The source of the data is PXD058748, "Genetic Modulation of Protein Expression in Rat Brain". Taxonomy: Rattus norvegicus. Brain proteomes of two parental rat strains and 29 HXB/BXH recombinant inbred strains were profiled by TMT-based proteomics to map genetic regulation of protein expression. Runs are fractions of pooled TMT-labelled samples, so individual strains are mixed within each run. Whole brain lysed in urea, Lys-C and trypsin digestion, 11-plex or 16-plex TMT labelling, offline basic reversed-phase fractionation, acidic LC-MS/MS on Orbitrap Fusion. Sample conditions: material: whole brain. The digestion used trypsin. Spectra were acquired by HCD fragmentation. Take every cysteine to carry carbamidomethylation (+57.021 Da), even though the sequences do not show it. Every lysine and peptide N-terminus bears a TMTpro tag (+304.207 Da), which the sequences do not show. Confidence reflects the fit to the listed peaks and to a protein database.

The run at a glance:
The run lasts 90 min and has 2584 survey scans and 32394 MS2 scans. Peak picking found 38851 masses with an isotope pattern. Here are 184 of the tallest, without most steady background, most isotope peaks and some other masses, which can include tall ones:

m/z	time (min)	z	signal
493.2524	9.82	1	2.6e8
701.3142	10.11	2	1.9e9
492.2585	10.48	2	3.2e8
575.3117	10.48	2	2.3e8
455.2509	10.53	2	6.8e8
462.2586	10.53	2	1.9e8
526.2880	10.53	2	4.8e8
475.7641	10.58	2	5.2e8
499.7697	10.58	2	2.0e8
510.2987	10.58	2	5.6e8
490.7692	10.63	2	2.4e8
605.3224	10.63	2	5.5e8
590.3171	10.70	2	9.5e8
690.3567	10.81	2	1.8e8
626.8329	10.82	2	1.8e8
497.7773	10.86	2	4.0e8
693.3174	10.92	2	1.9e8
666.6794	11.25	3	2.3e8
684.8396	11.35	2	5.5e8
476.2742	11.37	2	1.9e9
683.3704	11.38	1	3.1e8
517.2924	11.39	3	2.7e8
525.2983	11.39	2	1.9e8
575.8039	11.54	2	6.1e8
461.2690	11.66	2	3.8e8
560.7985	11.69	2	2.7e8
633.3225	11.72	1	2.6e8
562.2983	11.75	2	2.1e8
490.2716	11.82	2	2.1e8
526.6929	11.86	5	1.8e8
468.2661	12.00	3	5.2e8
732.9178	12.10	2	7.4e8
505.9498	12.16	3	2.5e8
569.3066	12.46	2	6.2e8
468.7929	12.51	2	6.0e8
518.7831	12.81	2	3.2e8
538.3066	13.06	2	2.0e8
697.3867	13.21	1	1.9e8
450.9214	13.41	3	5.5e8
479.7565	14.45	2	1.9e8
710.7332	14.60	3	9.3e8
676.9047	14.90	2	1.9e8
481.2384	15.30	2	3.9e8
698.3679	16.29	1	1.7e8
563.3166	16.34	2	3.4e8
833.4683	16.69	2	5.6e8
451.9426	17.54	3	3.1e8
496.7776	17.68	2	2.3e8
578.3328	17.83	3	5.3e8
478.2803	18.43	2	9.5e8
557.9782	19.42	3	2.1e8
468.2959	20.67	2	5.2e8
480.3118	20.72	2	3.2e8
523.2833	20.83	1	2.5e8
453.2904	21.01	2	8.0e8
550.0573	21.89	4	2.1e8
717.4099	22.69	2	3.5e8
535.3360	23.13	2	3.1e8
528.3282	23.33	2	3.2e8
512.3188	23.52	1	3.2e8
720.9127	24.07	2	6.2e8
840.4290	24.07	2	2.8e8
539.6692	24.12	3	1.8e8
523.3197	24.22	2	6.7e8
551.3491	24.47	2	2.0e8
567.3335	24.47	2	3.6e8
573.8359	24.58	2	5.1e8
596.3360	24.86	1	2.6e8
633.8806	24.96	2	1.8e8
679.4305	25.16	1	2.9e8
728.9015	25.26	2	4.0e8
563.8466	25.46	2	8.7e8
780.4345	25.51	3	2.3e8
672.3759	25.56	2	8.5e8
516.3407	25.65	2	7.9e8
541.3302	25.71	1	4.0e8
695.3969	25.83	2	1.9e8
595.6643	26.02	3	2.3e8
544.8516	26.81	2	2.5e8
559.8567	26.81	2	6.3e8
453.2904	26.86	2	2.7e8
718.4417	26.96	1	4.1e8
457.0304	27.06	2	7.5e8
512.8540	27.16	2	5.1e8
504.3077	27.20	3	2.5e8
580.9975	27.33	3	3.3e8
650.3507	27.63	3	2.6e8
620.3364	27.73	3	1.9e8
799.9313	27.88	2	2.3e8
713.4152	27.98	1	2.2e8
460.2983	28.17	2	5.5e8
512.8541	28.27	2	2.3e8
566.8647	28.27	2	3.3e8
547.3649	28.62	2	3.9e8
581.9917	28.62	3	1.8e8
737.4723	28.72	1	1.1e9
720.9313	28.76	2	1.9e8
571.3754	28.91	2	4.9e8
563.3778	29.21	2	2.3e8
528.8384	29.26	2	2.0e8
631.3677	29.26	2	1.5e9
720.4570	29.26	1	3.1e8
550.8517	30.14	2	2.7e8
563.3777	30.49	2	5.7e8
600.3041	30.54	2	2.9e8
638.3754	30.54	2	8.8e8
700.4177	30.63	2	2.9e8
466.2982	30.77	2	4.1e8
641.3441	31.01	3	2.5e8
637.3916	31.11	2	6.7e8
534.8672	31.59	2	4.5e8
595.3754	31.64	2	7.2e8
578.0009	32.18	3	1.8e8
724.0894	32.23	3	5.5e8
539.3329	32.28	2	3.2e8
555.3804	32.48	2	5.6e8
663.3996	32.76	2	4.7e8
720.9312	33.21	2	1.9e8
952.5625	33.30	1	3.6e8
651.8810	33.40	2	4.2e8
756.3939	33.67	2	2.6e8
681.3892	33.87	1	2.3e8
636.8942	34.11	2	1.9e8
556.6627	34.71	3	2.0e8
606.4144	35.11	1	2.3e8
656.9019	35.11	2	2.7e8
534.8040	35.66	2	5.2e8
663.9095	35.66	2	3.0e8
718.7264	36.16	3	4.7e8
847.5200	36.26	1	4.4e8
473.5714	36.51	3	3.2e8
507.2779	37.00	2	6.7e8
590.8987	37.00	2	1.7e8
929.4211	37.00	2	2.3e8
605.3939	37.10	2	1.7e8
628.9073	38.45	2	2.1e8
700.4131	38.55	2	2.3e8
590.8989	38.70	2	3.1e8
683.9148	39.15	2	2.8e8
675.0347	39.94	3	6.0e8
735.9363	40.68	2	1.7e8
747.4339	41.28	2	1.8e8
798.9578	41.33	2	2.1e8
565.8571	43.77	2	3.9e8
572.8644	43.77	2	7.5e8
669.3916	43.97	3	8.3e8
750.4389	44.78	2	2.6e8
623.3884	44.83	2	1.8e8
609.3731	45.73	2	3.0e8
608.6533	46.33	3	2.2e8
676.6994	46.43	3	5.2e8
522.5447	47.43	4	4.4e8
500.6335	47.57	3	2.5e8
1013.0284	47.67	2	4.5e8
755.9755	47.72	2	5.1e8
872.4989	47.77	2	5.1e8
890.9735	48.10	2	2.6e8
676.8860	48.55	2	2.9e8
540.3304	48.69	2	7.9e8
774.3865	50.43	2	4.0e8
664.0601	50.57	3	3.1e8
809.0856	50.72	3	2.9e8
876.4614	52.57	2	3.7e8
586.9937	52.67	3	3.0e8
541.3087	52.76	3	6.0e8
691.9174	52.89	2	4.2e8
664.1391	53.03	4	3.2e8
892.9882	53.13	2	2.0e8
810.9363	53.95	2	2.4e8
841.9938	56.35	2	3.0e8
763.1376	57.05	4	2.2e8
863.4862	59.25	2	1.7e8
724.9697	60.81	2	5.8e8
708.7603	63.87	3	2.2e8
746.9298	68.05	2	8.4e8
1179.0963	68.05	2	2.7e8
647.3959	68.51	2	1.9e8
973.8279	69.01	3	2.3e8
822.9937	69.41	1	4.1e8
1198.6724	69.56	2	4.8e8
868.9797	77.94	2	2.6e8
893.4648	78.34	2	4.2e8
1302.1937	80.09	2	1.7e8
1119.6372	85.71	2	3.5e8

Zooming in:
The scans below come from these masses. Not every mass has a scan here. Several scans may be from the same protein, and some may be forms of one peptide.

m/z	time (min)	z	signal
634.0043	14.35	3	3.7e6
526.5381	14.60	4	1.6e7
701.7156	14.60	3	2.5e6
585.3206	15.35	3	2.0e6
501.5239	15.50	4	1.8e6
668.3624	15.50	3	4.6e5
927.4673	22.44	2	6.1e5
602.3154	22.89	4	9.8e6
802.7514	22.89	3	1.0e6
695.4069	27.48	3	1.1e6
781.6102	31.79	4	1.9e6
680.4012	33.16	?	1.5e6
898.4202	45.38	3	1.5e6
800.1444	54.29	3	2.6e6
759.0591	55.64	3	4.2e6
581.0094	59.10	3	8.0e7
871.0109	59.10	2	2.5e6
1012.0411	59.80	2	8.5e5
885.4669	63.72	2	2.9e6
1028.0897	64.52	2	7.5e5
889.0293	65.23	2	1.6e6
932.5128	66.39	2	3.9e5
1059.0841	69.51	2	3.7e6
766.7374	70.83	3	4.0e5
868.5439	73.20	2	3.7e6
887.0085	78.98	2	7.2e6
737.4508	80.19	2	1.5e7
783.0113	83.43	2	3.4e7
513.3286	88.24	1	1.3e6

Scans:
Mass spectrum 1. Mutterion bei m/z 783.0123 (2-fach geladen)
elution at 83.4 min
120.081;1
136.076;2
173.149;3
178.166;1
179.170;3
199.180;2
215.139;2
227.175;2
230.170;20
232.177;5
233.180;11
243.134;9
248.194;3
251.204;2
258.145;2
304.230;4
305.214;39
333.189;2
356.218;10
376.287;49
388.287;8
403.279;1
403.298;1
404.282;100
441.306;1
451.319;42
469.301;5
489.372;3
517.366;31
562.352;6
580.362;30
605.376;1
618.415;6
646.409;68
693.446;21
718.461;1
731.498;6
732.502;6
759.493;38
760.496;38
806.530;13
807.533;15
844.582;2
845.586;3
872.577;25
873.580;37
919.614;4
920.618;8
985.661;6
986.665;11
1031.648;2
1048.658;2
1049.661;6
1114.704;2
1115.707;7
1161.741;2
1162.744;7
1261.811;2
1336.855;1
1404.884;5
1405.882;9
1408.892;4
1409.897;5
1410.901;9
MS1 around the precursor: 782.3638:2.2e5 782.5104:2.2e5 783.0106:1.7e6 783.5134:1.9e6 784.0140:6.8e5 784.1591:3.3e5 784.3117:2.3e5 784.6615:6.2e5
Peak labels: {"y1 +K": 451.319, "y2 +E": 580.362, "y3 +I": 693.446, "y4 +L": 806.530, "y5 +I": 919.614, "y6 +E": 1048.658, "y7 +I": 1161.741, "b1 +V": 404.282, "b2 +I": 517.366, "b3 +E": 646.409, "b4 +I": 759.493, "b5 +L": 872.577, "b6 +I": 985.661, "b7 +E": 1114.704, "y2-18": 562.352, "a1": 376.287, "a2": 489.372, "a3": 618.415, "a4": 731.498, "a5": 844.582, "internal IL-28": 199.180, "internal IE-28": 215.139, "internal IL": 227.175, "internal IE": 243.134, "internal IEI": 356.218, "internal IEIL": 469.301, "intact tag": 305.214}
Best match: VIEILIEK
Match probability: 80%
Alternative assignments: VLELLLEK (prob. 20%)
The sequence fits with Ile and with Leu.

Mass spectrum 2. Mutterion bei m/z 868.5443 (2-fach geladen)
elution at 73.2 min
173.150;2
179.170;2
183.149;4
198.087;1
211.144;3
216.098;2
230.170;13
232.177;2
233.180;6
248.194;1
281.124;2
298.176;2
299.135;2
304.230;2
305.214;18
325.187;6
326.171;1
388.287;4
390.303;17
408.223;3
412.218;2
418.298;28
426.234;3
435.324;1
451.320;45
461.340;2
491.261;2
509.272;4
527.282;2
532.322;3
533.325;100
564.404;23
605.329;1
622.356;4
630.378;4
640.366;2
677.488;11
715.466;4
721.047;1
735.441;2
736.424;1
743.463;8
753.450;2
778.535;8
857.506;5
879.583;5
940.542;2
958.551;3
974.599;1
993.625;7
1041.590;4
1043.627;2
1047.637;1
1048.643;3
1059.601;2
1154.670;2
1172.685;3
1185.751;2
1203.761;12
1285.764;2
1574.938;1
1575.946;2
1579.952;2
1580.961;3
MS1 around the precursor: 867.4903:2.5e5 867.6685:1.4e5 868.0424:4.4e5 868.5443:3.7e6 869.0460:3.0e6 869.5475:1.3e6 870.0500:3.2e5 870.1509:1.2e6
Peak labels: {"y1 +K": 451.320, "y2 +L": 564.404, "y3 +L": 677.488, "y4 +T": 778.535, "y5 +T": 879.583, "y6 +N": 993.625, "y8 +PI": 1203.761, "b1 +L": 418.298, "b2 +D": 533.325, "b3 +P": 630.378, "b4 +I": 743.463, "b5 +N": 857.506, "b6 +T": 958.551, "b7 +T": 1059.601, "b8 +L": 1172.685, "b9 +L": 1285.764, "y8-18": 1185.751, "b6-18": 940.542, "b7-18": 1041.590, "b8-18": 1154.670, "a1": 390.303, "a4": 715.466, "internal PI-28": 183.149, "internal NT-18": 198.087, "internal PI": 211.144, "internal NT": 216.098, "internal PIN": 325.187, "internal DPI": 326.171, "internal PINT": 426.234, "internal PINTT": 527.282, "internal PINTTL": 640.366, "intact tag": 305.214}
Best match: LDPINTTLLK
Match probability: 99%

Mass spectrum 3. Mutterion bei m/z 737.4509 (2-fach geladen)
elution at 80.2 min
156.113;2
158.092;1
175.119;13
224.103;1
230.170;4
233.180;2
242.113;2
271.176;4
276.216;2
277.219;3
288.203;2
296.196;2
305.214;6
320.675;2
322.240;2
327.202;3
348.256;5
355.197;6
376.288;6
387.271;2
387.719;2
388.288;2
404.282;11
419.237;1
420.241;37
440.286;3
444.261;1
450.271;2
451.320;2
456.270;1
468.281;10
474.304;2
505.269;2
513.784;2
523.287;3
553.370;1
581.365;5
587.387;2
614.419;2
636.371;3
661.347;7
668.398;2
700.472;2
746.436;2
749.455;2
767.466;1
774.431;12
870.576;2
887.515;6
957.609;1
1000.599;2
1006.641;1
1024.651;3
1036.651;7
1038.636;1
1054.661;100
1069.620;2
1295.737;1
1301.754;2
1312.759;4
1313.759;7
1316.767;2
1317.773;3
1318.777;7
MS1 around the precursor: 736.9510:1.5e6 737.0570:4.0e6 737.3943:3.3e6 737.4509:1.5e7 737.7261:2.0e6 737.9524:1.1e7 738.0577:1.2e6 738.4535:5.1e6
Peak labels: {"y1 +R": 175.119, "y2 +I": 288.203, "y3 +V": 387.271, "y4 +S": 474.304, "y5 +I": 587.387, "y6 +L": 700.472, "y8 +GL": 870.576, "y9 +S": 957.609, "y10 +P": 1054.661, "b1 +D": 420.241, "b4 +PSG": 661.347, "b5 +L": 774.431, "b6 +L": 887.515, "b7 +I": 1000.599, "y1-17": 158.092, "y2-17": 271.176, "y10-18": 1036.651, "b8-18": 1069.620, "a5": 746.436, "internal PSG-18": 224.103, "internal PSG": 242.113, "internal PSGL": 355.197, "internal PSGLL": 468.281, "internal PSGLLI": 581.365, "intact tag": 305.214}
Best match: DPSGLLISVIR
Match probability: 99%

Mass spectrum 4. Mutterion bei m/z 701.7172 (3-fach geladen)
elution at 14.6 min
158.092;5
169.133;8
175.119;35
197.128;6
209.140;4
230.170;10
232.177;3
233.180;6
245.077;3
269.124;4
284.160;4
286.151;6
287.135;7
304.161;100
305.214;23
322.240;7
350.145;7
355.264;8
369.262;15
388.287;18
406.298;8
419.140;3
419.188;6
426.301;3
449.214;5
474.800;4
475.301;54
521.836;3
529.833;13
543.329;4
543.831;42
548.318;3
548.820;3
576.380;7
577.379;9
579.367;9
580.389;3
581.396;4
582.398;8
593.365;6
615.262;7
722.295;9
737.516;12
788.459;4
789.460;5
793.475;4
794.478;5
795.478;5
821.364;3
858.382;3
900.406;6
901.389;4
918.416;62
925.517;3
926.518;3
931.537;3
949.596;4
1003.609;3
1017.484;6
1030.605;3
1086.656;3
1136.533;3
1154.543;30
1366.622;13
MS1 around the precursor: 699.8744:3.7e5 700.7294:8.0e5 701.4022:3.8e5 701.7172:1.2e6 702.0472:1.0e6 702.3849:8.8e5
Peak labels: {"y1 +R": 175.119, "y2 +E": 304.161, "y3 +D": 419.188, "y6 +SSE": 722.295, "y7 +V": 821.364, "y8 +P": 918.416, "y9 +V": 1017.484, "y10 +H": 1154.543, "y12 +PD": 1366.622, "b1 +K": 737.516, "b1(2+)": 369.262, "b3 +PD": 949.596, "b3(2+)": 475.301, "b4 +H": 1086.656, "b4(2+)": 543.831, "b5(2+) +V": 593.365, "y1-17": 158.092, "y2-18": 286.151, "y2-17": 287.135, "y8-18": 900.406, "y8-17": 901.389, "y10-18": 1136.533, "internal VP-28": 169.133, "internal VP": 197.128, "internal ED": 245.077, "internal PVS": 284.160, "internal PDH": 350.145, "internal SSED": 419.140, "internal PDHV": 449.214, "internal PVSSED": 615.262, "intact tag": 305.214}
Best match: KPDHVPVSSEDER
Match probability: 99%

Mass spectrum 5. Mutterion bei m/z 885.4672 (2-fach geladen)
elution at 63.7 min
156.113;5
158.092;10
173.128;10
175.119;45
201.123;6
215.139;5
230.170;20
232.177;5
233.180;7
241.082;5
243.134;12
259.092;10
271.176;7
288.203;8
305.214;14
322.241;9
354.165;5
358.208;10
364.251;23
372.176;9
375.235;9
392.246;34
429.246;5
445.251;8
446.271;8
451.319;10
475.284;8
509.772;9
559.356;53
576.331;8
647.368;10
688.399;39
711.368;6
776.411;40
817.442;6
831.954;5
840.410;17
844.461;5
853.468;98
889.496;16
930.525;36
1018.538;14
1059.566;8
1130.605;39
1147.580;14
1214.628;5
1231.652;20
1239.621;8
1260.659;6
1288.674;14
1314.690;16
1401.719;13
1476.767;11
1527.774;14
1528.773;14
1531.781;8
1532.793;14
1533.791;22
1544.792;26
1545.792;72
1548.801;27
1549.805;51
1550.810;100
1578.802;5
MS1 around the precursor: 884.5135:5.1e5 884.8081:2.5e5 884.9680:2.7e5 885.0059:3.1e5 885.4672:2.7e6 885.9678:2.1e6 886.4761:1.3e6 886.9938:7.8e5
Peak labels: {"y1 +R": 175.119, "y2 +I": 288.203, "y3 +S": 375.235, "y4 +A": 446.271, "y5 +L": 559.356, "y6 +E": 688.399, "y7 +E": 817.442, "y8 +L": 930.525, "y9 +E": 1059.566, "y10 +A": 1130.605, "y11 +T": 1231.652, "b1 +S": 392.246, "b4 +M[Oxidation]TA": 711.368, "b5 +E": 840.410, "y1-17": 158.092, "y2-17": 271.176, "y3-17": 358.208, "y4-17": 429.246, "y11-17": 1214.628, "y12-64": 1314.690, "b2-64": 475.284, "b3-64": 576.331, "b4-64": 647.368, "b5-64": 776.411, "b6-64": 889.496, "b7-64": 1018.538, "b8-64": 1147.580, "b9-64": 1260.659, "a1": 364.251, "p-64(2+)": 853.468, "internal ELE-18": 354.165, "internal ELE": 372.176, "intact tag": 305.214}
Best match: SM[Oxidation]TAELEELASIR
Match probability: 99%

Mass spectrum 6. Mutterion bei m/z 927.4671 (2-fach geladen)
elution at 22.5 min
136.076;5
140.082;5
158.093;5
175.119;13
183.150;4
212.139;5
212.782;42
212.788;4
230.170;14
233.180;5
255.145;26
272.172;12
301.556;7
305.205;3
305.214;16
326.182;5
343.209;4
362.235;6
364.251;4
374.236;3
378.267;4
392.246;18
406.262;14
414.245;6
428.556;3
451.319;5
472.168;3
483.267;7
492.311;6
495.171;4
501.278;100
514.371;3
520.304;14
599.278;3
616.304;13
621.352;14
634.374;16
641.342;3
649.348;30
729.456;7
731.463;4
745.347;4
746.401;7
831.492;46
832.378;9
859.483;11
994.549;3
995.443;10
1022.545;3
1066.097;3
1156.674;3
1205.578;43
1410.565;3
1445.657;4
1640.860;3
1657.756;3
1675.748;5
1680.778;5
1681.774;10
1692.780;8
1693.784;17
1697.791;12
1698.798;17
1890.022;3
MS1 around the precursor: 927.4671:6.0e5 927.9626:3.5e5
Peak labels: {"y1 +R": 175.119, "y2 +P": 272.172, "y3 +A": 343.209, "y4 +A": 414.245, "y5 +S": 501.278, "y6 +D": 616.304, "y7 +E": 745.347, "y8 +S": 832.378, "y9 +Y": 995.443, "y11 +PI": 1205.578, "b1 +S": 392.246, "b2 +Q": 520.304, "b3 +E": 649.348, "b4 +P": 746.401, "b5 +I": 859.483, "b6 +Y": 1022.545, "y1-17": 158.093, "y2-17": 255.145, "y3-17": 326.182, "y5-18": 483.267, "y6-17": 599.278, "y13-17": 1445.657, "a1": 364.251, "a2": 492.311, "a3": 621.352, "a5": 831.492, "a6": 994.549, "internal YSED": 495.171, "imm Y": 136.076, "intact tag": 305.214}
Best match: SQEPIYSEDSAAPR
Match probability: 99%

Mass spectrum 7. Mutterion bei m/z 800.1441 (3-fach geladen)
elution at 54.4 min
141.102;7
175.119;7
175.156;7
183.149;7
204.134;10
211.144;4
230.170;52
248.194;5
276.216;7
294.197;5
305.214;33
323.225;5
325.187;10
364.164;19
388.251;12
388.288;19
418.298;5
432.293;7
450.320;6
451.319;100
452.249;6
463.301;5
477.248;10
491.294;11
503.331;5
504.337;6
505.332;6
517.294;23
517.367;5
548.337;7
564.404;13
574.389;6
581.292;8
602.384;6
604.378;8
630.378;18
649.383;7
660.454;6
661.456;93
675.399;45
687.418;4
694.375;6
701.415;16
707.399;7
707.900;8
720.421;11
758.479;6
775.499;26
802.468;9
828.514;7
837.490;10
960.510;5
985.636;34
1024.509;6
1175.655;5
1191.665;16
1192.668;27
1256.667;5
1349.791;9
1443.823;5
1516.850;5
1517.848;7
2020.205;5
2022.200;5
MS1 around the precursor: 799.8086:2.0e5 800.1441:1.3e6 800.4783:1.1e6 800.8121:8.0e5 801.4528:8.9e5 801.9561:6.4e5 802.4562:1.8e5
Peak labels: {"y1 +K": 451.319, "y2 +I": 564.404, "y3 +P": 661.456, "y4 +N": 775.499, "y4(2+)": 388.251, "y6 +PL": 985.636, "b1 +M[Oxidation]": 452.249, "b2 +E": 581.292, "b3 +I": 694.375, "b7(2+)": 707.399, "y4-17": 758.479, "b2-64": 517.294, "b3-64": 630.378, "b4-64": 701.415, "b5-64": 802.468, "b7-64": 1349.791, "internal PLN": 325.187, "internal TKD": 649.383, "internal ATKD": 720.421, "intact tag": 305.214, "b7(2+) isotope": 707.900}
Best match: M[Oxidation]EIATKDPLNPIK
Match probability: 99%

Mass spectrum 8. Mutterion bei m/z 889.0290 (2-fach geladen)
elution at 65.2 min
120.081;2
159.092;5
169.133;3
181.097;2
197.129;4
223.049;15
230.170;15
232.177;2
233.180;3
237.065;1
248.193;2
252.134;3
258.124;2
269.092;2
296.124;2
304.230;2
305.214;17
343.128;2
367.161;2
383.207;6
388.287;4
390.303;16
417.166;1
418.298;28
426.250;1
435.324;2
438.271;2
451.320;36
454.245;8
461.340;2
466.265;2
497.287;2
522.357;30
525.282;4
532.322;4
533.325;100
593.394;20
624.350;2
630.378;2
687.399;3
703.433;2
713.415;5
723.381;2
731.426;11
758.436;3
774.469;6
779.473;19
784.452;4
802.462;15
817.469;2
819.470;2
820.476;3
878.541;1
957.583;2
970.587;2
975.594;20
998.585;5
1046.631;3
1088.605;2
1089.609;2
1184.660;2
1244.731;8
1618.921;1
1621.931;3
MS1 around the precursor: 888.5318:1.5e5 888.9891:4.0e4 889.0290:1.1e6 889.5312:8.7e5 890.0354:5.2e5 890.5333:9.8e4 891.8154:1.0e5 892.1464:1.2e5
Peak labels: {"y1 +K": 451.320, "y2 +A": 522.357, "y3 +A": 593.394, "y4 +W": 779.473, "y5 +V": 878.541, "y6 +P": 975.594, "y7 +A": 1046.631, "y9 +PT": 1244.731, "b1 +L": 418.298, "b2 +D": 533.325, "b3 +P": 630.378, "b4 +T": 731.426, "b5 +A": 802.462, "b7 +PV": 998.585, "b8 +W": 1184.660, "b4-18": 713.415, "b5-18": 784.452, "a1": 390.303, "a4": 703.433, "a5": 774.469, "a7": 970.587, "internal PV-28": 169.133, "internal PV": 197.129, "internal WA": 258.124, "internal PVW": 383.207, "internal APVW": 454.245, "internal PTAPV": 466.265, "internal PVWAA": 525.282, "imm W": 159.092, "intact tag": 305.214}
Best match: LDPTAPVWAAK
Match probability: 99%

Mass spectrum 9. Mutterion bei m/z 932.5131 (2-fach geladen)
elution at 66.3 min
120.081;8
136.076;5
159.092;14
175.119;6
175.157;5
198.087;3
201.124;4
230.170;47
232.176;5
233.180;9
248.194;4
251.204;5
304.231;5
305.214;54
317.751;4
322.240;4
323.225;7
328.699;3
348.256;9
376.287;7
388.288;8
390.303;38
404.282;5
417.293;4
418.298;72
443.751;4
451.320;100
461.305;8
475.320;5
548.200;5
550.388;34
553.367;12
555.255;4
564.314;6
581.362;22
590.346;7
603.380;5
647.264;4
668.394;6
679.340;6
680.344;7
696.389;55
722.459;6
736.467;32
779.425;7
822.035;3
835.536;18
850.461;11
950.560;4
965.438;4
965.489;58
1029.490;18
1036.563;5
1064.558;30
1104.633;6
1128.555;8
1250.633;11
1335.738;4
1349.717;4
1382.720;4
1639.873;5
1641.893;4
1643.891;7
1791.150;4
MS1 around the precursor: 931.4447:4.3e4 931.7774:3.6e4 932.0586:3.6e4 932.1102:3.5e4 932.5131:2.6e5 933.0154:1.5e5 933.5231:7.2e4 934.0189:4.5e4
Peak labels: {"y1 +K": 451.320, "y2 +V": 550.388, "y3 +W": 736.467, "y4 +V": 835.536, "y5 +D": 950.560, "b1 +L": 418.298, "b2 +Y": 581.362, "b3 +D": 696.389, "b6 +M[Oxidation]AD": 1029.490, "b7 +V": 1128.555, "y7-64": 1104.633, "y9-64": 1382.720, "b4-64": 779.425, "b5-64": 850.461, "b6-64": 965.489, "b7-64": 1064.558, "b8-64": 1250.633, "a1": 390.303, "a2": 553.367, "a3": 668.394, "imm Y": 136.076, "imm W": 159.092, "intact tag": 305.214}
Best match: LYDM[Oxidation]ADVWVK
Match probability: 99%

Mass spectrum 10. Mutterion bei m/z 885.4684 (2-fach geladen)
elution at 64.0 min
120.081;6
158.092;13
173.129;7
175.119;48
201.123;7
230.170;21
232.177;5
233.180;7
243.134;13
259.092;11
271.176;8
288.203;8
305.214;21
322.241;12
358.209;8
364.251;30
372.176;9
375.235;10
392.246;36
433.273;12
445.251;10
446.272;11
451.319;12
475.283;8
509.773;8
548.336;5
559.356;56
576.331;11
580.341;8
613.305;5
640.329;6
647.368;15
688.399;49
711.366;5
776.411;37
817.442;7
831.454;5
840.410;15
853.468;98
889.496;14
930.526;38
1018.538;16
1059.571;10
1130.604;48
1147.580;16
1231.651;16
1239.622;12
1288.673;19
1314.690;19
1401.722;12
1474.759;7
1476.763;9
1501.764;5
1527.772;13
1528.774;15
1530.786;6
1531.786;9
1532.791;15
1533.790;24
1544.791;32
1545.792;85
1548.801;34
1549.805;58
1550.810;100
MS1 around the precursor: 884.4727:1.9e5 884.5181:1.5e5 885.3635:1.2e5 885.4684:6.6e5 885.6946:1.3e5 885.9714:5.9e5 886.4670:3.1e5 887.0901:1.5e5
The same precursor as scan 5 and at about the same time. Shared peaks include that scan's y4, y5, y6, y7, y8, y9, y10 and y11.
Peak labels: {"y1 +R": 175.119, "y2 +I": 288.203, "y3 +S": 375.235, "y4 +A": 446.272, "y5 +L": 559.356, "y6 +E": 688.399, "y7 +E": 817.442, "y8 +L": 930.526, "y9 +E": 1059.571, "y10 +A": 1130.604, "y11 +T": 1231.651, "b1 +S": 392.246, "b3 +M[Oxidation]T": 640.329, "b4 +A": 711.366, "b5 +E": 840.410, "y1-17": 158.092, "y2-17": 271.176, "y3-17": 358.209, "y12-64": 1314.690, "b2-64": 475.283, "b3-64": 576.331, "b4-64": 647.368, "b5-64": 776.411, "b6-64": 889.496, "b7-64": 1018.538, "b8-64": 1147.580, "a1": 364.251, "p-64(2+)": 853.468, "internal ELE": 372.176, "intact tag": 305.214}
Best match: SM[Oxidation]TAELEELASIR
Match probability: 99%

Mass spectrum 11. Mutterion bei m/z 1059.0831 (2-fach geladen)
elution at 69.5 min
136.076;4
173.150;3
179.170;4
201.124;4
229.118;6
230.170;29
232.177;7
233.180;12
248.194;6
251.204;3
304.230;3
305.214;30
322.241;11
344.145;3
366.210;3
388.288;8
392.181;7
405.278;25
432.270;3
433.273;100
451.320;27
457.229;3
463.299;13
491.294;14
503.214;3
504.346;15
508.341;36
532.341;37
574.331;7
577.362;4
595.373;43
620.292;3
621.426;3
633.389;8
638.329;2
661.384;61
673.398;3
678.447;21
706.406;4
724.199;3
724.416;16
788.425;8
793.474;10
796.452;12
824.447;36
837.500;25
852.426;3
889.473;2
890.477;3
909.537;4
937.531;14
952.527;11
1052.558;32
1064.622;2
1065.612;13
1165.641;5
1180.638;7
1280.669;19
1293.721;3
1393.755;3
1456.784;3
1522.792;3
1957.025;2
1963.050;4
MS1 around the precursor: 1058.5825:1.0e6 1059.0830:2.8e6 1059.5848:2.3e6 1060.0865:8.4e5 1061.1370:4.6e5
Peak labels: {"y1 +K": 451.320, "y2 +G": 508.341, "y3 +S": 595.373, "y4 +E": 724.416, "y5 +L": 837.500, "y6 +D": 952.527, "y7 +L": 1065.612, "y8 +D": 1180.638, "y9 +L": 1293.721, "y10 +Y": 1456.784, "b1 +Q": 433.273, "b2 +V": 532.341, "b3 +E": 661.384, "b4 +Y": 824.447, "b5 +L": 937.531, "b6 +D": 1052.558, "b7 +L": 1165.641, "b8 +D": 1280.669, "b9 +L": 1393.755, "b10 +E": 1522.792, "y3-18": 577.362, "y4-18": 706.406, "a1": 405.278, "a2": 504.346, "a3": 633.389, "a4": 796.452, "a5": 909.537, "internal VE-28": 201.124, "internal VE": 229.118, "internal DLD": 344.145, "internal VEY": 392.181, "internal LDLD": 457.229, "imm Y": 136.076, "intact tag": 305.214}
Best match: QVEYLDLDLESGK
Match probability: 99%

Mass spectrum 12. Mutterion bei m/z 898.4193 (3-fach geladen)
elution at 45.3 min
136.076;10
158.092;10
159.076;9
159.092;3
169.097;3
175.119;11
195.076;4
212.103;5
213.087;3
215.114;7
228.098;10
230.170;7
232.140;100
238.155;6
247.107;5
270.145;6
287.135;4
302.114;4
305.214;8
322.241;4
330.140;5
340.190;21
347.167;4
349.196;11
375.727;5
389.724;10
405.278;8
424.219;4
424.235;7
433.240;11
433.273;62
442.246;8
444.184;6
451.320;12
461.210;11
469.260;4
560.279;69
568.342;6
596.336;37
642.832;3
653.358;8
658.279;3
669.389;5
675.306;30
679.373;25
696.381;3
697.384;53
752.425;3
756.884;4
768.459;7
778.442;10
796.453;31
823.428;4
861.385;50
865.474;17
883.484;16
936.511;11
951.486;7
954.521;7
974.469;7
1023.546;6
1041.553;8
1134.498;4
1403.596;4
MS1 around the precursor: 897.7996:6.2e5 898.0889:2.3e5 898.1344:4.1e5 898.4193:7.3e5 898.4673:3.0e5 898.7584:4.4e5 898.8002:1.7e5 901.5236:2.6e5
Peak labels: {"y1 +R": 175.119, "y2 +G": 232.140, "y3 +D": 347.167, "y4 +N": 461.210, "y5 +V": 560.279, "y6 +D": 675.306, "y7 +W": 861.385, "y8 +L": 974.469, "y9 +C": 1134.498, "b1 +Q": 433.273, "b2 +Y": 596.336, "b3 +T": 697.384, "b4 +V": 796.453, "b5 +S": 883.484, "b6 +A": 954.521, "b7 +S": 1041.553, "y1-17": 158.092, "y2-17": 215.114, "y3-17": 330.140, "y4-17": 444.184, "y6-17": 658.279, "y12-64": 1403.596, "b3-18": 679.373, "b4-18": 778.442, "b5-18": 865.474, "b6-18": 936.511, "b7-18": 1023.546, "a1": 405.278, "a2": 568.342, "a3": 669.389, "a4": 768.459, "internal SA": 159.076, "internal WD": 302.114, "imm Y": 136.076, "imm W": 159.092, "intact tag": 305.214}
Best match: QYTVSASANGEM[Oxidation]CLWDVNDGR
Match probability: 90%

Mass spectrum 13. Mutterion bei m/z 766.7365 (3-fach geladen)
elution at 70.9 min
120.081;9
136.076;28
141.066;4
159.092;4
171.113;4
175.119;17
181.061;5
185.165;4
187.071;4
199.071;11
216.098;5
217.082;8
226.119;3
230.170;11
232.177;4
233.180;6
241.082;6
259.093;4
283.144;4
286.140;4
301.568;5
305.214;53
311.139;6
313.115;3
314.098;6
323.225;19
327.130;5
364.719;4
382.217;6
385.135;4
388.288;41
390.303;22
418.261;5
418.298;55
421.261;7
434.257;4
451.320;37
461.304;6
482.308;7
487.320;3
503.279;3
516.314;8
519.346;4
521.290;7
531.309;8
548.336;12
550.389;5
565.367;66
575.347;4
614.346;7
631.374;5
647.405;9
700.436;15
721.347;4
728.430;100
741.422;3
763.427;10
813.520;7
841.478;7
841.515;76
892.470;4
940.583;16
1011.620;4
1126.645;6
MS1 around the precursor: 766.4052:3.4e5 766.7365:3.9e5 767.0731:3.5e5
Peak labels: {"y1 +K": 451.320, "b1 +I": 418.298, "b2 +F": 565.367, "b3 +Y": 728.430, "b4 +L": 841.515, "b5 +V": 940.583, "b6 +A": 1011.620, "b7 +D": 1126.645, "y2-17": 548.336, "y4-64": 763.427, "y5-64": 892.470, "a1": 390.303, "a3": 700.436, "a4": 813.520, "internal VA": 171.113, "internal AD": 187.071, "internal SE-18": 199.071, "internal SE": 217.082, "internal EE-18": 241.082, "internal EE": 259.093, "internal FY-28": 283.144, "internal VAD": 286.140, "internal FY": 311.139, "imm F": 120.081, "imm Y": 136.076, "intact tag": 305.214}
Best match: IFYLVADSEEDM[Oxidation]NK
Match probability: 90%

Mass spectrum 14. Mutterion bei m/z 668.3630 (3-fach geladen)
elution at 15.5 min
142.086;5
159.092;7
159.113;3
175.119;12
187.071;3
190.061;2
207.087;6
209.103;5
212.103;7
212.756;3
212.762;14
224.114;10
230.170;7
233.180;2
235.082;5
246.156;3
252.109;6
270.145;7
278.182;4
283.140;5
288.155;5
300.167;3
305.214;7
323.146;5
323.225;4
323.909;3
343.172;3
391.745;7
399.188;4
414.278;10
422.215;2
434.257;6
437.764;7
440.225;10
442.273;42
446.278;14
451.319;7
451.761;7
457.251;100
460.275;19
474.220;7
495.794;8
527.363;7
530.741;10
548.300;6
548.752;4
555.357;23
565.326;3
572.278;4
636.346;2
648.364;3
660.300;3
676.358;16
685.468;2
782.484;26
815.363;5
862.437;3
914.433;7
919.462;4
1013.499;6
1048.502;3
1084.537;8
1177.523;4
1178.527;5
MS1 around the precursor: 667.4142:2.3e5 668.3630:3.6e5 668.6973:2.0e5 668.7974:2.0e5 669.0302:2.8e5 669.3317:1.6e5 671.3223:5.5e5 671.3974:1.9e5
Peak labels: {"y1 +R": 175.119, "y2 +A": 246.156, "y4 +PN": 457.251, "y5 +D": 572.278, "y7 +NE": 815.363, "y8 +V": 914.433, "y9 +V": 1013.499, "y10 +A": 1084.537, "b1 +H": 442.273, "b2 +I": 555.357, "b2(2+)": 278.182, "b4 +IN": 782.484, "b4(2+)": 391.745, "b5(2+) +H": 460.275, "b6(2+) +A": 495.794, "y3-17": 343.172, "y4-17": 440.225, "b5-17(2+)": 451.761, "a1": 414.278, "a2": 527.363, "internal HA": 209.103, "internal PN": 212.103, "internal NH-28": 224.114, "internal NH": 252.109, "internal PNA": 283.140, "internal NHA": 323.146, "internal NHAV": 422.215, "intact tag": 305.214}
Best match: HIINHAVVNEDPNAR
Match probability: 99%

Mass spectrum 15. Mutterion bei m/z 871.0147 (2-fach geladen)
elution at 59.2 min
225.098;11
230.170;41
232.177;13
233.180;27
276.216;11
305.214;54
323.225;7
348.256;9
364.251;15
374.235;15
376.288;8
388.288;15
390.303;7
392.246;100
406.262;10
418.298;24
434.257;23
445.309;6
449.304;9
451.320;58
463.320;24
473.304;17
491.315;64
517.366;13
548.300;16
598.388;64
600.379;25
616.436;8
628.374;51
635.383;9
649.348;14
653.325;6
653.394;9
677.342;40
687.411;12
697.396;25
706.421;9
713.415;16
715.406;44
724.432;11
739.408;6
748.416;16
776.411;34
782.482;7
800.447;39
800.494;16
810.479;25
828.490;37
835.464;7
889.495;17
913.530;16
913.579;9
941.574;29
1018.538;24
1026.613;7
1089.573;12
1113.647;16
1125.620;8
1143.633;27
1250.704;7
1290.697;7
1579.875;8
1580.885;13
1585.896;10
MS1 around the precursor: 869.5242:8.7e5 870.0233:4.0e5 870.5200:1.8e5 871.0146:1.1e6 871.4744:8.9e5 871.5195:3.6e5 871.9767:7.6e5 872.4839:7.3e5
Peak labels: {"y1 +K": 451.320, "y2 +F": 598.388, "y3 +D": 713.415, "y4 +S": 800.447, "y5 +I": 913.530, "y6 +L": 1026.613, "y7 +S": 1113.647, "y8 +H": 1250.704, "b1 +S": 392.246, "b2 +V": 491.315, "b3 +H": 628.374, "b4 +S": 715.406, "b5 +L": 828.490, "b6 +I": 941.574, "b8 +SD": 1143.633, "b9 +F": 1290.697, "b2-18": 473.304, "b4-18": 697.396, "b5-18": 810.479, "b8-18": 1125.620, "a1": 364.251, "a2": 463.320, "a3": 600.379, "a4": 687.411, "a5": 800.494, "a6": 913.579, "internal HS": 225.098, "intact tag": 305.214}
Best match: SVHSLISDFK
Match probability: 99%

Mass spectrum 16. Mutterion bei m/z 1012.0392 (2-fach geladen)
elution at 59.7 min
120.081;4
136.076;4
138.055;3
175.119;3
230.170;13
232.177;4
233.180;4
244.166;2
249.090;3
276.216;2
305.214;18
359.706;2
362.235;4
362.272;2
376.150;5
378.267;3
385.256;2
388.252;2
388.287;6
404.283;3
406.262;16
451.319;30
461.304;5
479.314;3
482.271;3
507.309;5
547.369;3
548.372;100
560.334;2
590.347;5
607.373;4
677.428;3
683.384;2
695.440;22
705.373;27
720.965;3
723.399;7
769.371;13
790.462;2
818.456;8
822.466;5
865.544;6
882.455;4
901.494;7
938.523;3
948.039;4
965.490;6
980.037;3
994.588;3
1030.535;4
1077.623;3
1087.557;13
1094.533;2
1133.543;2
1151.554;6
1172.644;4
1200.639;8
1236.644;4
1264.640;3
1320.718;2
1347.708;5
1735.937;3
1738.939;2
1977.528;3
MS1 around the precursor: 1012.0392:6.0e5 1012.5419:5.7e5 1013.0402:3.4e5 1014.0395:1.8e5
Peak labels: {"y1 +K": 451.319, "y2 +P": 548.372, "y3 +F": 695.440, "y5 +GI": 865.544, "y6 +E": 994.588, "b1 +T": 406.262, "b2 +T": 507.309, "b4 +M[Oxidation]D": 769.371, "b5 +L": 882.455, "y3-18": 677.428, "y7-64": 1077.623, "b3-64": 590.347, "b4-64": 705.373, "b5-64": 818.456, "b6-64": 965.490, "b7-64": 1094.533, "b8-64": 1151.554, "b9-64": 1264.640, "a1": 378.267, "a2": 479.314, "p-64(2+)": 980.037, "internal TM[Oxidation]": 249.090, "internal M[Oxidation]DL": 376.150, "imm F": 120.081, "intact tag": 305.214}
Best match: TTM[Oxidation]DLM[Oxidation]EGIFPK
Match probability: 99%

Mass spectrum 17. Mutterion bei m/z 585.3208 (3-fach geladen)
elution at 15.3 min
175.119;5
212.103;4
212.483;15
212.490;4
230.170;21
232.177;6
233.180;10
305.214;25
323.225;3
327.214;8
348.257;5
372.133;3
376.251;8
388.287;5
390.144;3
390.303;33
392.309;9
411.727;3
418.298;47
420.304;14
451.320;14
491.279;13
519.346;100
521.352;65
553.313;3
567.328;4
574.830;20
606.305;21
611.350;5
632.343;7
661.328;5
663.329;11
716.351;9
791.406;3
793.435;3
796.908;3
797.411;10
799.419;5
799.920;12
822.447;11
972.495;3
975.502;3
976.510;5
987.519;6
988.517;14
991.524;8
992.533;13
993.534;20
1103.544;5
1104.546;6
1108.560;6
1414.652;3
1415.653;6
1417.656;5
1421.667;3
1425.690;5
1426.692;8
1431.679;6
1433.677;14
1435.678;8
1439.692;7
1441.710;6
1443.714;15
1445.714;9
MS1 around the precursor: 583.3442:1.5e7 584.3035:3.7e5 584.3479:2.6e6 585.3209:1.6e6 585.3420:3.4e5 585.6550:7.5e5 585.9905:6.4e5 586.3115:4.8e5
Peak labels: {"y1 +K": 451.320, "y2 +C": 611.350, "y4 +PN": 822.447, "y4(2+)": 411.727, "y7(2+) +GLR": 574.830, "y8(2+) +D": 632.343, "b1 +A": 376.251, "b2 +D": 491.279, "b3 +D": 606.305, "b4 +G": 663.329, "a1": 348.257, "intact tag": 305.214}
Best match: ADDGLRPNCK
Match probability: 99%

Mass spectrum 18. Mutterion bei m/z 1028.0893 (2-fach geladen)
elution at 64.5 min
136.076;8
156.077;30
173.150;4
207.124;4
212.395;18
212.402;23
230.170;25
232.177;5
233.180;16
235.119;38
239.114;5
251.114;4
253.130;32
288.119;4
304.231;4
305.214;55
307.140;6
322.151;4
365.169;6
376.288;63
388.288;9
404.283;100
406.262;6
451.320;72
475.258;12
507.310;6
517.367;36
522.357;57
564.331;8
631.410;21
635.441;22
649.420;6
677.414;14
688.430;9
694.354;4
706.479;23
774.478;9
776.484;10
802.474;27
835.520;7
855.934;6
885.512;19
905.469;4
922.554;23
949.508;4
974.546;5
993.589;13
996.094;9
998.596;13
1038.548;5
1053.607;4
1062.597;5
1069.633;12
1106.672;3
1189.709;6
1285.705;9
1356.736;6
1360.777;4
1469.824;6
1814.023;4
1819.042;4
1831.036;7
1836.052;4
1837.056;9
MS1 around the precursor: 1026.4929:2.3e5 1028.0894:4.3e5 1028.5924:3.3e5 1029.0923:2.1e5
Peak labels: {"y1 +K": 451.320, "y2 +A": 522.357, "y3 +L": 635.441, "y4 +A": 706.479, "y5 +E": 835.520, "y6 +S": 922.554, "y7 +A": 993.589, "y8 +L": 1106.672, "b1 +V": 404.283, "b2 +L": 517.367, "b3 +N": 631.410, "b4 +G": 688.430, "b5 +N": 802.474, "b6 +M[Oxidation]": 949.508, "b7 +L": 1062.597, "y9-64": 1189.709, "y11-64": 1360.777, "b6-64": 885.512, "b7-64": 998.596, "b8-64": 1069.633, "b10-64": 1285.705, "b11-64": 1356.736, "b12-64": 1469.824, "a1": 376.288, "a5": 774.478, "p-64(2+)": 996.094, "internal ASE": 288.119, "intact tag": 305.214}
Best match: VLNGNM[Oxidation]LASEALAK
Match probability: 99%

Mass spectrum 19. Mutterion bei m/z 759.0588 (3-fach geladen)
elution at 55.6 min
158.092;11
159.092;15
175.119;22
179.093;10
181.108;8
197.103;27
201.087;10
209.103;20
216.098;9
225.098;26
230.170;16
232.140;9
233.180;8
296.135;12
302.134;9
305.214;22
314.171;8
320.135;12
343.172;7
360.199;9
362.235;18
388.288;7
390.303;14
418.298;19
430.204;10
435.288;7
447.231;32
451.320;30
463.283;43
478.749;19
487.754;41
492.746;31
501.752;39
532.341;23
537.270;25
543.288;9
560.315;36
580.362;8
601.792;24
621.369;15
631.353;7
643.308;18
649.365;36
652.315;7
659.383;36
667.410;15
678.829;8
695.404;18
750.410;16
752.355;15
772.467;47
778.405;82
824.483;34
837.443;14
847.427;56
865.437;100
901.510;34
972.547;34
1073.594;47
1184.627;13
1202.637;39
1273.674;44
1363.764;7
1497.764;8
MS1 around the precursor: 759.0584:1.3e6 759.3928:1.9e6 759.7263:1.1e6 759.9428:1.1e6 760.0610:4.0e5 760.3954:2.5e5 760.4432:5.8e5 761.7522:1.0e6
Peak labels: {"y1 +R": 175.119, "y2 +G": 232.140, "y3 +Q": 360.199, "y4 +S": 447.231, "y5 +L": 560.315, "y6 +V": 659.383, "y7 +L": 772.467, "y8 +E": 901.510, "y9 +A": 972.547, "y10 +T": 1073.594, "y11 +E": 1202.637, "y12 +A": 1273.674, "y14 +SH": 1497.764, "b1 +G": 362.235, "b2 +T": 463.283, "b3 +W": 649.365, "b4 +E": 778.405, "b5 +S": 865.437, "b6(2+) +H": 501.752, "b7(2+) +A": 537.270, "b8(2+) +E": 601.792, "b9(2+) +T": 652.315, "b11(2+) +AE": 752.355, "y1-17": 158.092, "y3-17": 343.172, "y4-17": 430.204, "y5-17": 543.288, "y11-18": 1184.627, "b3-18": 631.353, "b5-18": 847.427, "b6-18(2+)": 492.746, "b9-18(2+)": 643.308, "b10-18(2+)": 678.829, "a2": 435.288, "a3": 621.369, "a4": 750.410, "a5": 837.443, "internal HA-28": 181.108, "internal SH-28": 197.103, "internal AE": 201.087, "internal HA": 209.103, "internal SQ": 216.098, "internal SH": 225.098, "internal SHA": 296.135, "internal AET": 302.134, "internal AEL": 314.171, "imm W": 159.092, "intact tag": 305.214}
Best match: GTWESHAETAELVLSQGR
Match probability: 99%

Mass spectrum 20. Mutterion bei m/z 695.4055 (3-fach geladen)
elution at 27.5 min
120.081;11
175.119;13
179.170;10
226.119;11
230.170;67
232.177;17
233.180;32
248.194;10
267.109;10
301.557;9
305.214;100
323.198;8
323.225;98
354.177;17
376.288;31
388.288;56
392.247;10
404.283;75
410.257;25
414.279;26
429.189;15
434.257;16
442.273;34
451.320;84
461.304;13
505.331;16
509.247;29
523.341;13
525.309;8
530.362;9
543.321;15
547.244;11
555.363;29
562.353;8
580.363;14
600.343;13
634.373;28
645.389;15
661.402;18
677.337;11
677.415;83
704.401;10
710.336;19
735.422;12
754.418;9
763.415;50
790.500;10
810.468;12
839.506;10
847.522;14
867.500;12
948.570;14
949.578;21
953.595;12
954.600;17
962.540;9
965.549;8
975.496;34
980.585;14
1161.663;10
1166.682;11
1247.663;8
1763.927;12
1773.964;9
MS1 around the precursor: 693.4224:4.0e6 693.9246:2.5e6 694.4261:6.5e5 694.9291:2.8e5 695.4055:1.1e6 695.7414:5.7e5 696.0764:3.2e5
Peak labels: {"y1 +K": 451.320, "y2 +E": 580.363, "y3 +P": 677.415, "y4(2+) +K": 555.363, "y6(2+) +PD": 661.402, "b1 +V": 404.283, "b2 +T": 505.331, "b3 +E": 634.373, "b4 +E": 763.415, "b6 +PD": 975.496, "b7(2+) +K": 704.401, "y2-18": 562.353, "a1": 376.288, "a4": 735.422, "internal PDK": 645.389, "intact tag": 305.214}
Best match: VTEEPDKPEK
Match probability: 99%

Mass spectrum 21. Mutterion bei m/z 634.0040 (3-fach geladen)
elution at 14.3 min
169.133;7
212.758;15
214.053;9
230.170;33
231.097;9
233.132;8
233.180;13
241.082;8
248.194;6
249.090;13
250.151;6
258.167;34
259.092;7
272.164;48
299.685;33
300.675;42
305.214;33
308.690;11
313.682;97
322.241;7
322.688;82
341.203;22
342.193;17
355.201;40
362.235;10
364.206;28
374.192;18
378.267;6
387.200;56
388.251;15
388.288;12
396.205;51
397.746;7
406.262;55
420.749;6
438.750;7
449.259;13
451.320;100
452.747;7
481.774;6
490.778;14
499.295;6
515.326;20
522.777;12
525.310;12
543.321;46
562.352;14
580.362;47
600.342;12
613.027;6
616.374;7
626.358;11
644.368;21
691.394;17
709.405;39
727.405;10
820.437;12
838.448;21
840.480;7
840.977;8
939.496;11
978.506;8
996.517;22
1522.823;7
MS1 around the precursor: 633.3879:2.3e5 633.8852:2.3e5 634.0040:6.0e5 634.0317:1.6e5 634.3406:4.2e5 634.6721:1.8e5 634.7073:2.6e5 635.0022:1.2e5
Peak labels: {"y1 +K": 451.320, "y2 +E": 580.362, "y3 +E": 709.405, "y4 +E": 838.448, "y5 +T": 939.496, "y6 +G": 996.517, "b1 +T": 406.262, "b2 +H": 543.321, "b2(2+)": 272.164, "b3 +T": 644.368, "b3(2+)": 322.688, "b4(2+) +M[Oxidation]": 396.205, "b5(2+) +L": 452.747, "y2-18": 562.352, "y3-18": 691.394, "y4-18": 820.437, "y6-18": 978.506, "b2-18": 525.310, "b3-18": 626.358, "b3-18(2+)": 313.682, "b4-64": 727.405, "b4-18(2+)": 387.200, "b7-18(2+)": 522.777, "a1": 378.267, "a2": 515.326, "a3": 616.374, "internal TE": 231.097, "internal EE-18": 241.082, "internal TM[Oxidation]": 249.090, "internal EE": 259.092, "intact tag": 305.214}
Best match: THTM[Oxidation]LGTEEEK
Match probability: 99%

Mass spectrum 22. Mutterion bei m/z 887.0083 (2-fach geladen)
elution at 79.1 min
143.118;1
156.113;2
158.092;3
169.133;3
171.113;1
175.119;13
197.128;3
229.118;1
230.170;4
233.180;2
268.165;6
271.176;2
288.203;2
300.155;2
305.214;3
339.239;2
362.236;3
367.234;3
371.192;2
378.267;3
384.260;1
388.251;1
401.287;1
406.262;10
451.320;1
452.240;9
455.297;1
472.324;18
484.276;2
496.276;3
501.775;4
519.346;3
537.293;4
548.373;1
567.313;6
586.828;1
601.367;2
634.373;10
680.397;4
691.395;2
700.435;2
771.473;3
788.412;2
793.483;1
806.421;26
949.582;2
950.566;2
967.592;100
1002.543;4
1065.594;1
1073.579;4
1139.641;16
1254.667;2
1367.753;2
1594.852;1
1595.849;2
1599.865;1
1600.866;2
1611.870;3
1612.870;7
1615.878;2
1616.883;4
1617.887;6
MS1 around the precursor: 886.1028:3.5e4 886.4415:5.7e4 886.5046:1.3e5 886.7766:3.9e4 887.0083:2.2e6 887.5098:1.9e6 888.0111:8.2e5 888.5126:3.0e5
Peak labels: {"y1 +R": 175.119, "y2 +L": 288.203, "y3 +L": 401.287, "y4 +A": 472.324, "y5 +E": 601.367, "y6 +V": 700.435, "y7 +A": 771.473, "y9 +PV": 967.592, "y11 +GD": 1139.641, "y12 +D": 1254.667, "y13 +L": 1367.753, "b1 +T": 406.262, "b2 +L": 519.346, "b3 +D": 634.373, "b4 +G": 691.395, "b5 +D": 806.421, "b7 +PV": 1002.543, "b8 +A": 1073.579, "y1-17": 158.092, "y2-17": 271.176, "y3-17": 384.260, "y4-17": 455.297, "y9-18": 949.582, "y9-17": 950.566, "y10-17": 1065.594, "b5-18": 788.412, "a1": 378.267, "internal VA-28": 143.118, "internal PV-28": 169.133, "internal VA": 171.113, "internal PV": 197.128, "internal LD": 229.118, "internal PVA": 268.165, "internal AVE": 300.155, "internal PVAV": 367.234, "internal AVEA": 371.192, "internal PVAVE": 496.276, "internal PVAVEA": 567.313, "intact tag": 305.214}
Best match: TLDGDPVAVEALLR
Match probability: 99%

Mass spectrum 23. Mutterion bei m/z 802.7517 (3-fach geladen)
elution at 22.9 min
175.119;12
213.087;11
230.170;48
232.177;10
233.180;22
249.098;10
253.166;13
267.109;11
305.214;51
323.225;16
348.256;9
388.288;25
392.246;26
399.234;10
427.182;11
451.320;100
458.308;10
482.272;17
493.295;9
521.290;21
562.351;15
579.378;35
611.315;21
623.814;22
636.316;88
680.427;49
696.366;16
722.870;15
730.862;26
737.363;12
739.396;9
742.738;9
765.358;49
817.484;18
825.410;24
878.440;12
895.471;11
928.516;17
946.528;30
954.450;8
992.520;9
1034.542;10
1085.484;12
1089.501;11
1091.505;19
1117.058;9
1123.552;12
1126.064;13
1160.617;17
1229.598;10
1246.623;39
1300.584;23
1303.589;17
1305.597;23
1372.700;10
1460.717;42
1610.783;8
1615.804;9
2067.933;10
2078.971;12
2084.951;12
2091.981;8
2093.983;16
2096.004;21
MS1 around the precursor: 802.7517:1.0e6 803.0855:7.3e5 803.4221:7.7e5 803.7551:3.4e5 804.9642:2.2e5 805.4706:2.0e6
Peak labels: {"y1 +K": 451.320, "y2 +Q": 579.378, "y3 +T": 680.427, "y4 +H": 817.484, "y5 +E": 946.528, "y7 +VD": 1160.617, "y9 +PD": 1372.700, "b1 +S": 392.246, "b2 +E": 521.290, "b3 +D": 636.316, "b4 +E": 765.358, "b5 +L": 878.440, "b6 +R": 1034.542, "b8 +PD": 1246.623, "b8(2+)": 623.814, "b10 +VD": 1460.717, "b10(2+)": 730.862, "y2-17": 562.351, "y5-18": 928.516, "b8-17": 1229.598, "a2": 493.295, "a4": 737.363, "internal PD": 213.087, "internal EH-18": 249.098, "internal EH": 267.109, "internal ELR": 399.234, "internal PDVD": 427.182, "internal LRPD": 482.272, "intact tag": 305.214}
Best match: SEDELRPDVDEHTQK
Match probability: 99%

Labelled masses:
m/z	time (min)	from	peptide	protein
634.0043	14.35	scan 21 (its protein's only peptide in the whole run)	THTM[Oxidation]LGTEEEK	Washc1 (rests on one peptide)
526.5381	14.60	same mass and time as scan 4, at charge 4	KPDHVPVSSEDER	Uba6
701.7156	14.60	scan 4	KPDHVPVSSEDER	Uba6
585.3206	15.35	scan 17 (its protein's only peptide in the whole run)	ADDGLRPNCK	Kcnd3 (rests on one peptide)
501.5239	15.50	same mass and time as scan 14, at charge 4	HIINHAVVNEDPNAR	Kif13b
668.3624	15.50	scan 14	HIINHAVVNEDPNAR	Kif13b
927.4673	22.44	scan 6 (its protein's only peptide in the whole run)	SQEPIYSEDSAAPR	Szt2 (rests on one peptide)
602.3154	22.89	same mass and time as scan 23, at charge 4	SEDELRPDVDEHTQK	Reps1
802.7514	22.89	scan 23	SEDELRPDVDEHTQK	Reps1
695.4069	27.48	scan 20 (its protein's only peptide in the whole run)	VTEEPDKPEK	Hivep2 (rests on one peptide)
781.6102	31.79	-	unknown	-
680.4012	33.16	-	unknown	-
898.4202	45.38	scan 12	QYTVSASANGEM[Oxidation]CLWDVNDGR	Wdr7
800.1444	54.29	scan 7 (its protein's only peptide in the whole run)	M[Oxidation]EIATKDPLNPIK	Ppa1 (rests on one peptide)
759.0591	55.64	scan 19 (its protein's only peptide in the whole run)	GTWESHAETAELVLSQGR	Gnl1 (rests on one peptide)
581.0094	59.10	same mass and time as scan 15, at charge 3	SVHSLISDFK	Stxbp1
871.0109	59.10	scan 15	SVHSLISDFK	Stxbp1
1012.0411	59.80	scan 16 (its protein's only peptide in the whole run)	TTM[Oxidation]DLM[Oxidation]EGIFPK	Shroom2 (rests on one peptide)
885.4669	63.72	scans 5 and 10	SM[Oxidation]TAELEELASIR	Shank3
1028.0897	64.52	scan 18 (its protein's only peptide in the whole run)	VLNGNM[Oxidation]LASEALAK	Inpp1 (rests on one peptide)
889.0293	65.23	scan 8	LDPTAPVWAAK	Shank3
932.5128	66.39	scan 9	LYDM[Oxidation]ADVWVK	Exoc4
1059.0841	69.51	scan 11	QVEYLDLDLESGK	Gab1
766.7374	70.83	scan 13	IFYLVADSEEDM[Oxidation]NK	Gab1
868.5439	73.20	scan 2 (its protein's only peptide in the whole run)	LDPINTTLLK	Ndrg3 (rests on one peptide)
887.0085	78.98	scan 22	TLDGDPVAVEALLR	Csad
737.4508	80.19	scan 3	DPSGLLISVIR	Exoc4
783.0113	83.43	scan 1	VIEILIEK (I or L uncertain)	Wdr7
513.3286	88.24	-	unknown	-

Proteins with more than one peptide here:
- Scans 1 and 12: 2 peptides of WD repeat-containing protein 7 (Wdr7, Q9ERH3). These scans cover residues 80-100 and 1307-1314 of its 1488 residues.
- Scans 3 and 9: 2 peptides of Exocyst complex component 4 (Exoc4, Q62824). These scans cover residues 19-29 and 380-389 of its 975 residues.
- Scans 5, 8 and 10: 2 peptides of SH3 and multiple ankyrin repeat domains protein 3 (Shank3, Q9JLU4). These scans cover residues 26-36 and 694-706 of its 1740 residues.
- Scans 11 and 13: 2 peptides of GRB2-associated binding protein 1 (Gab1, A0ABK0M2Z7). These scans cover residues 93-106 and 681-693 of its 751 residues.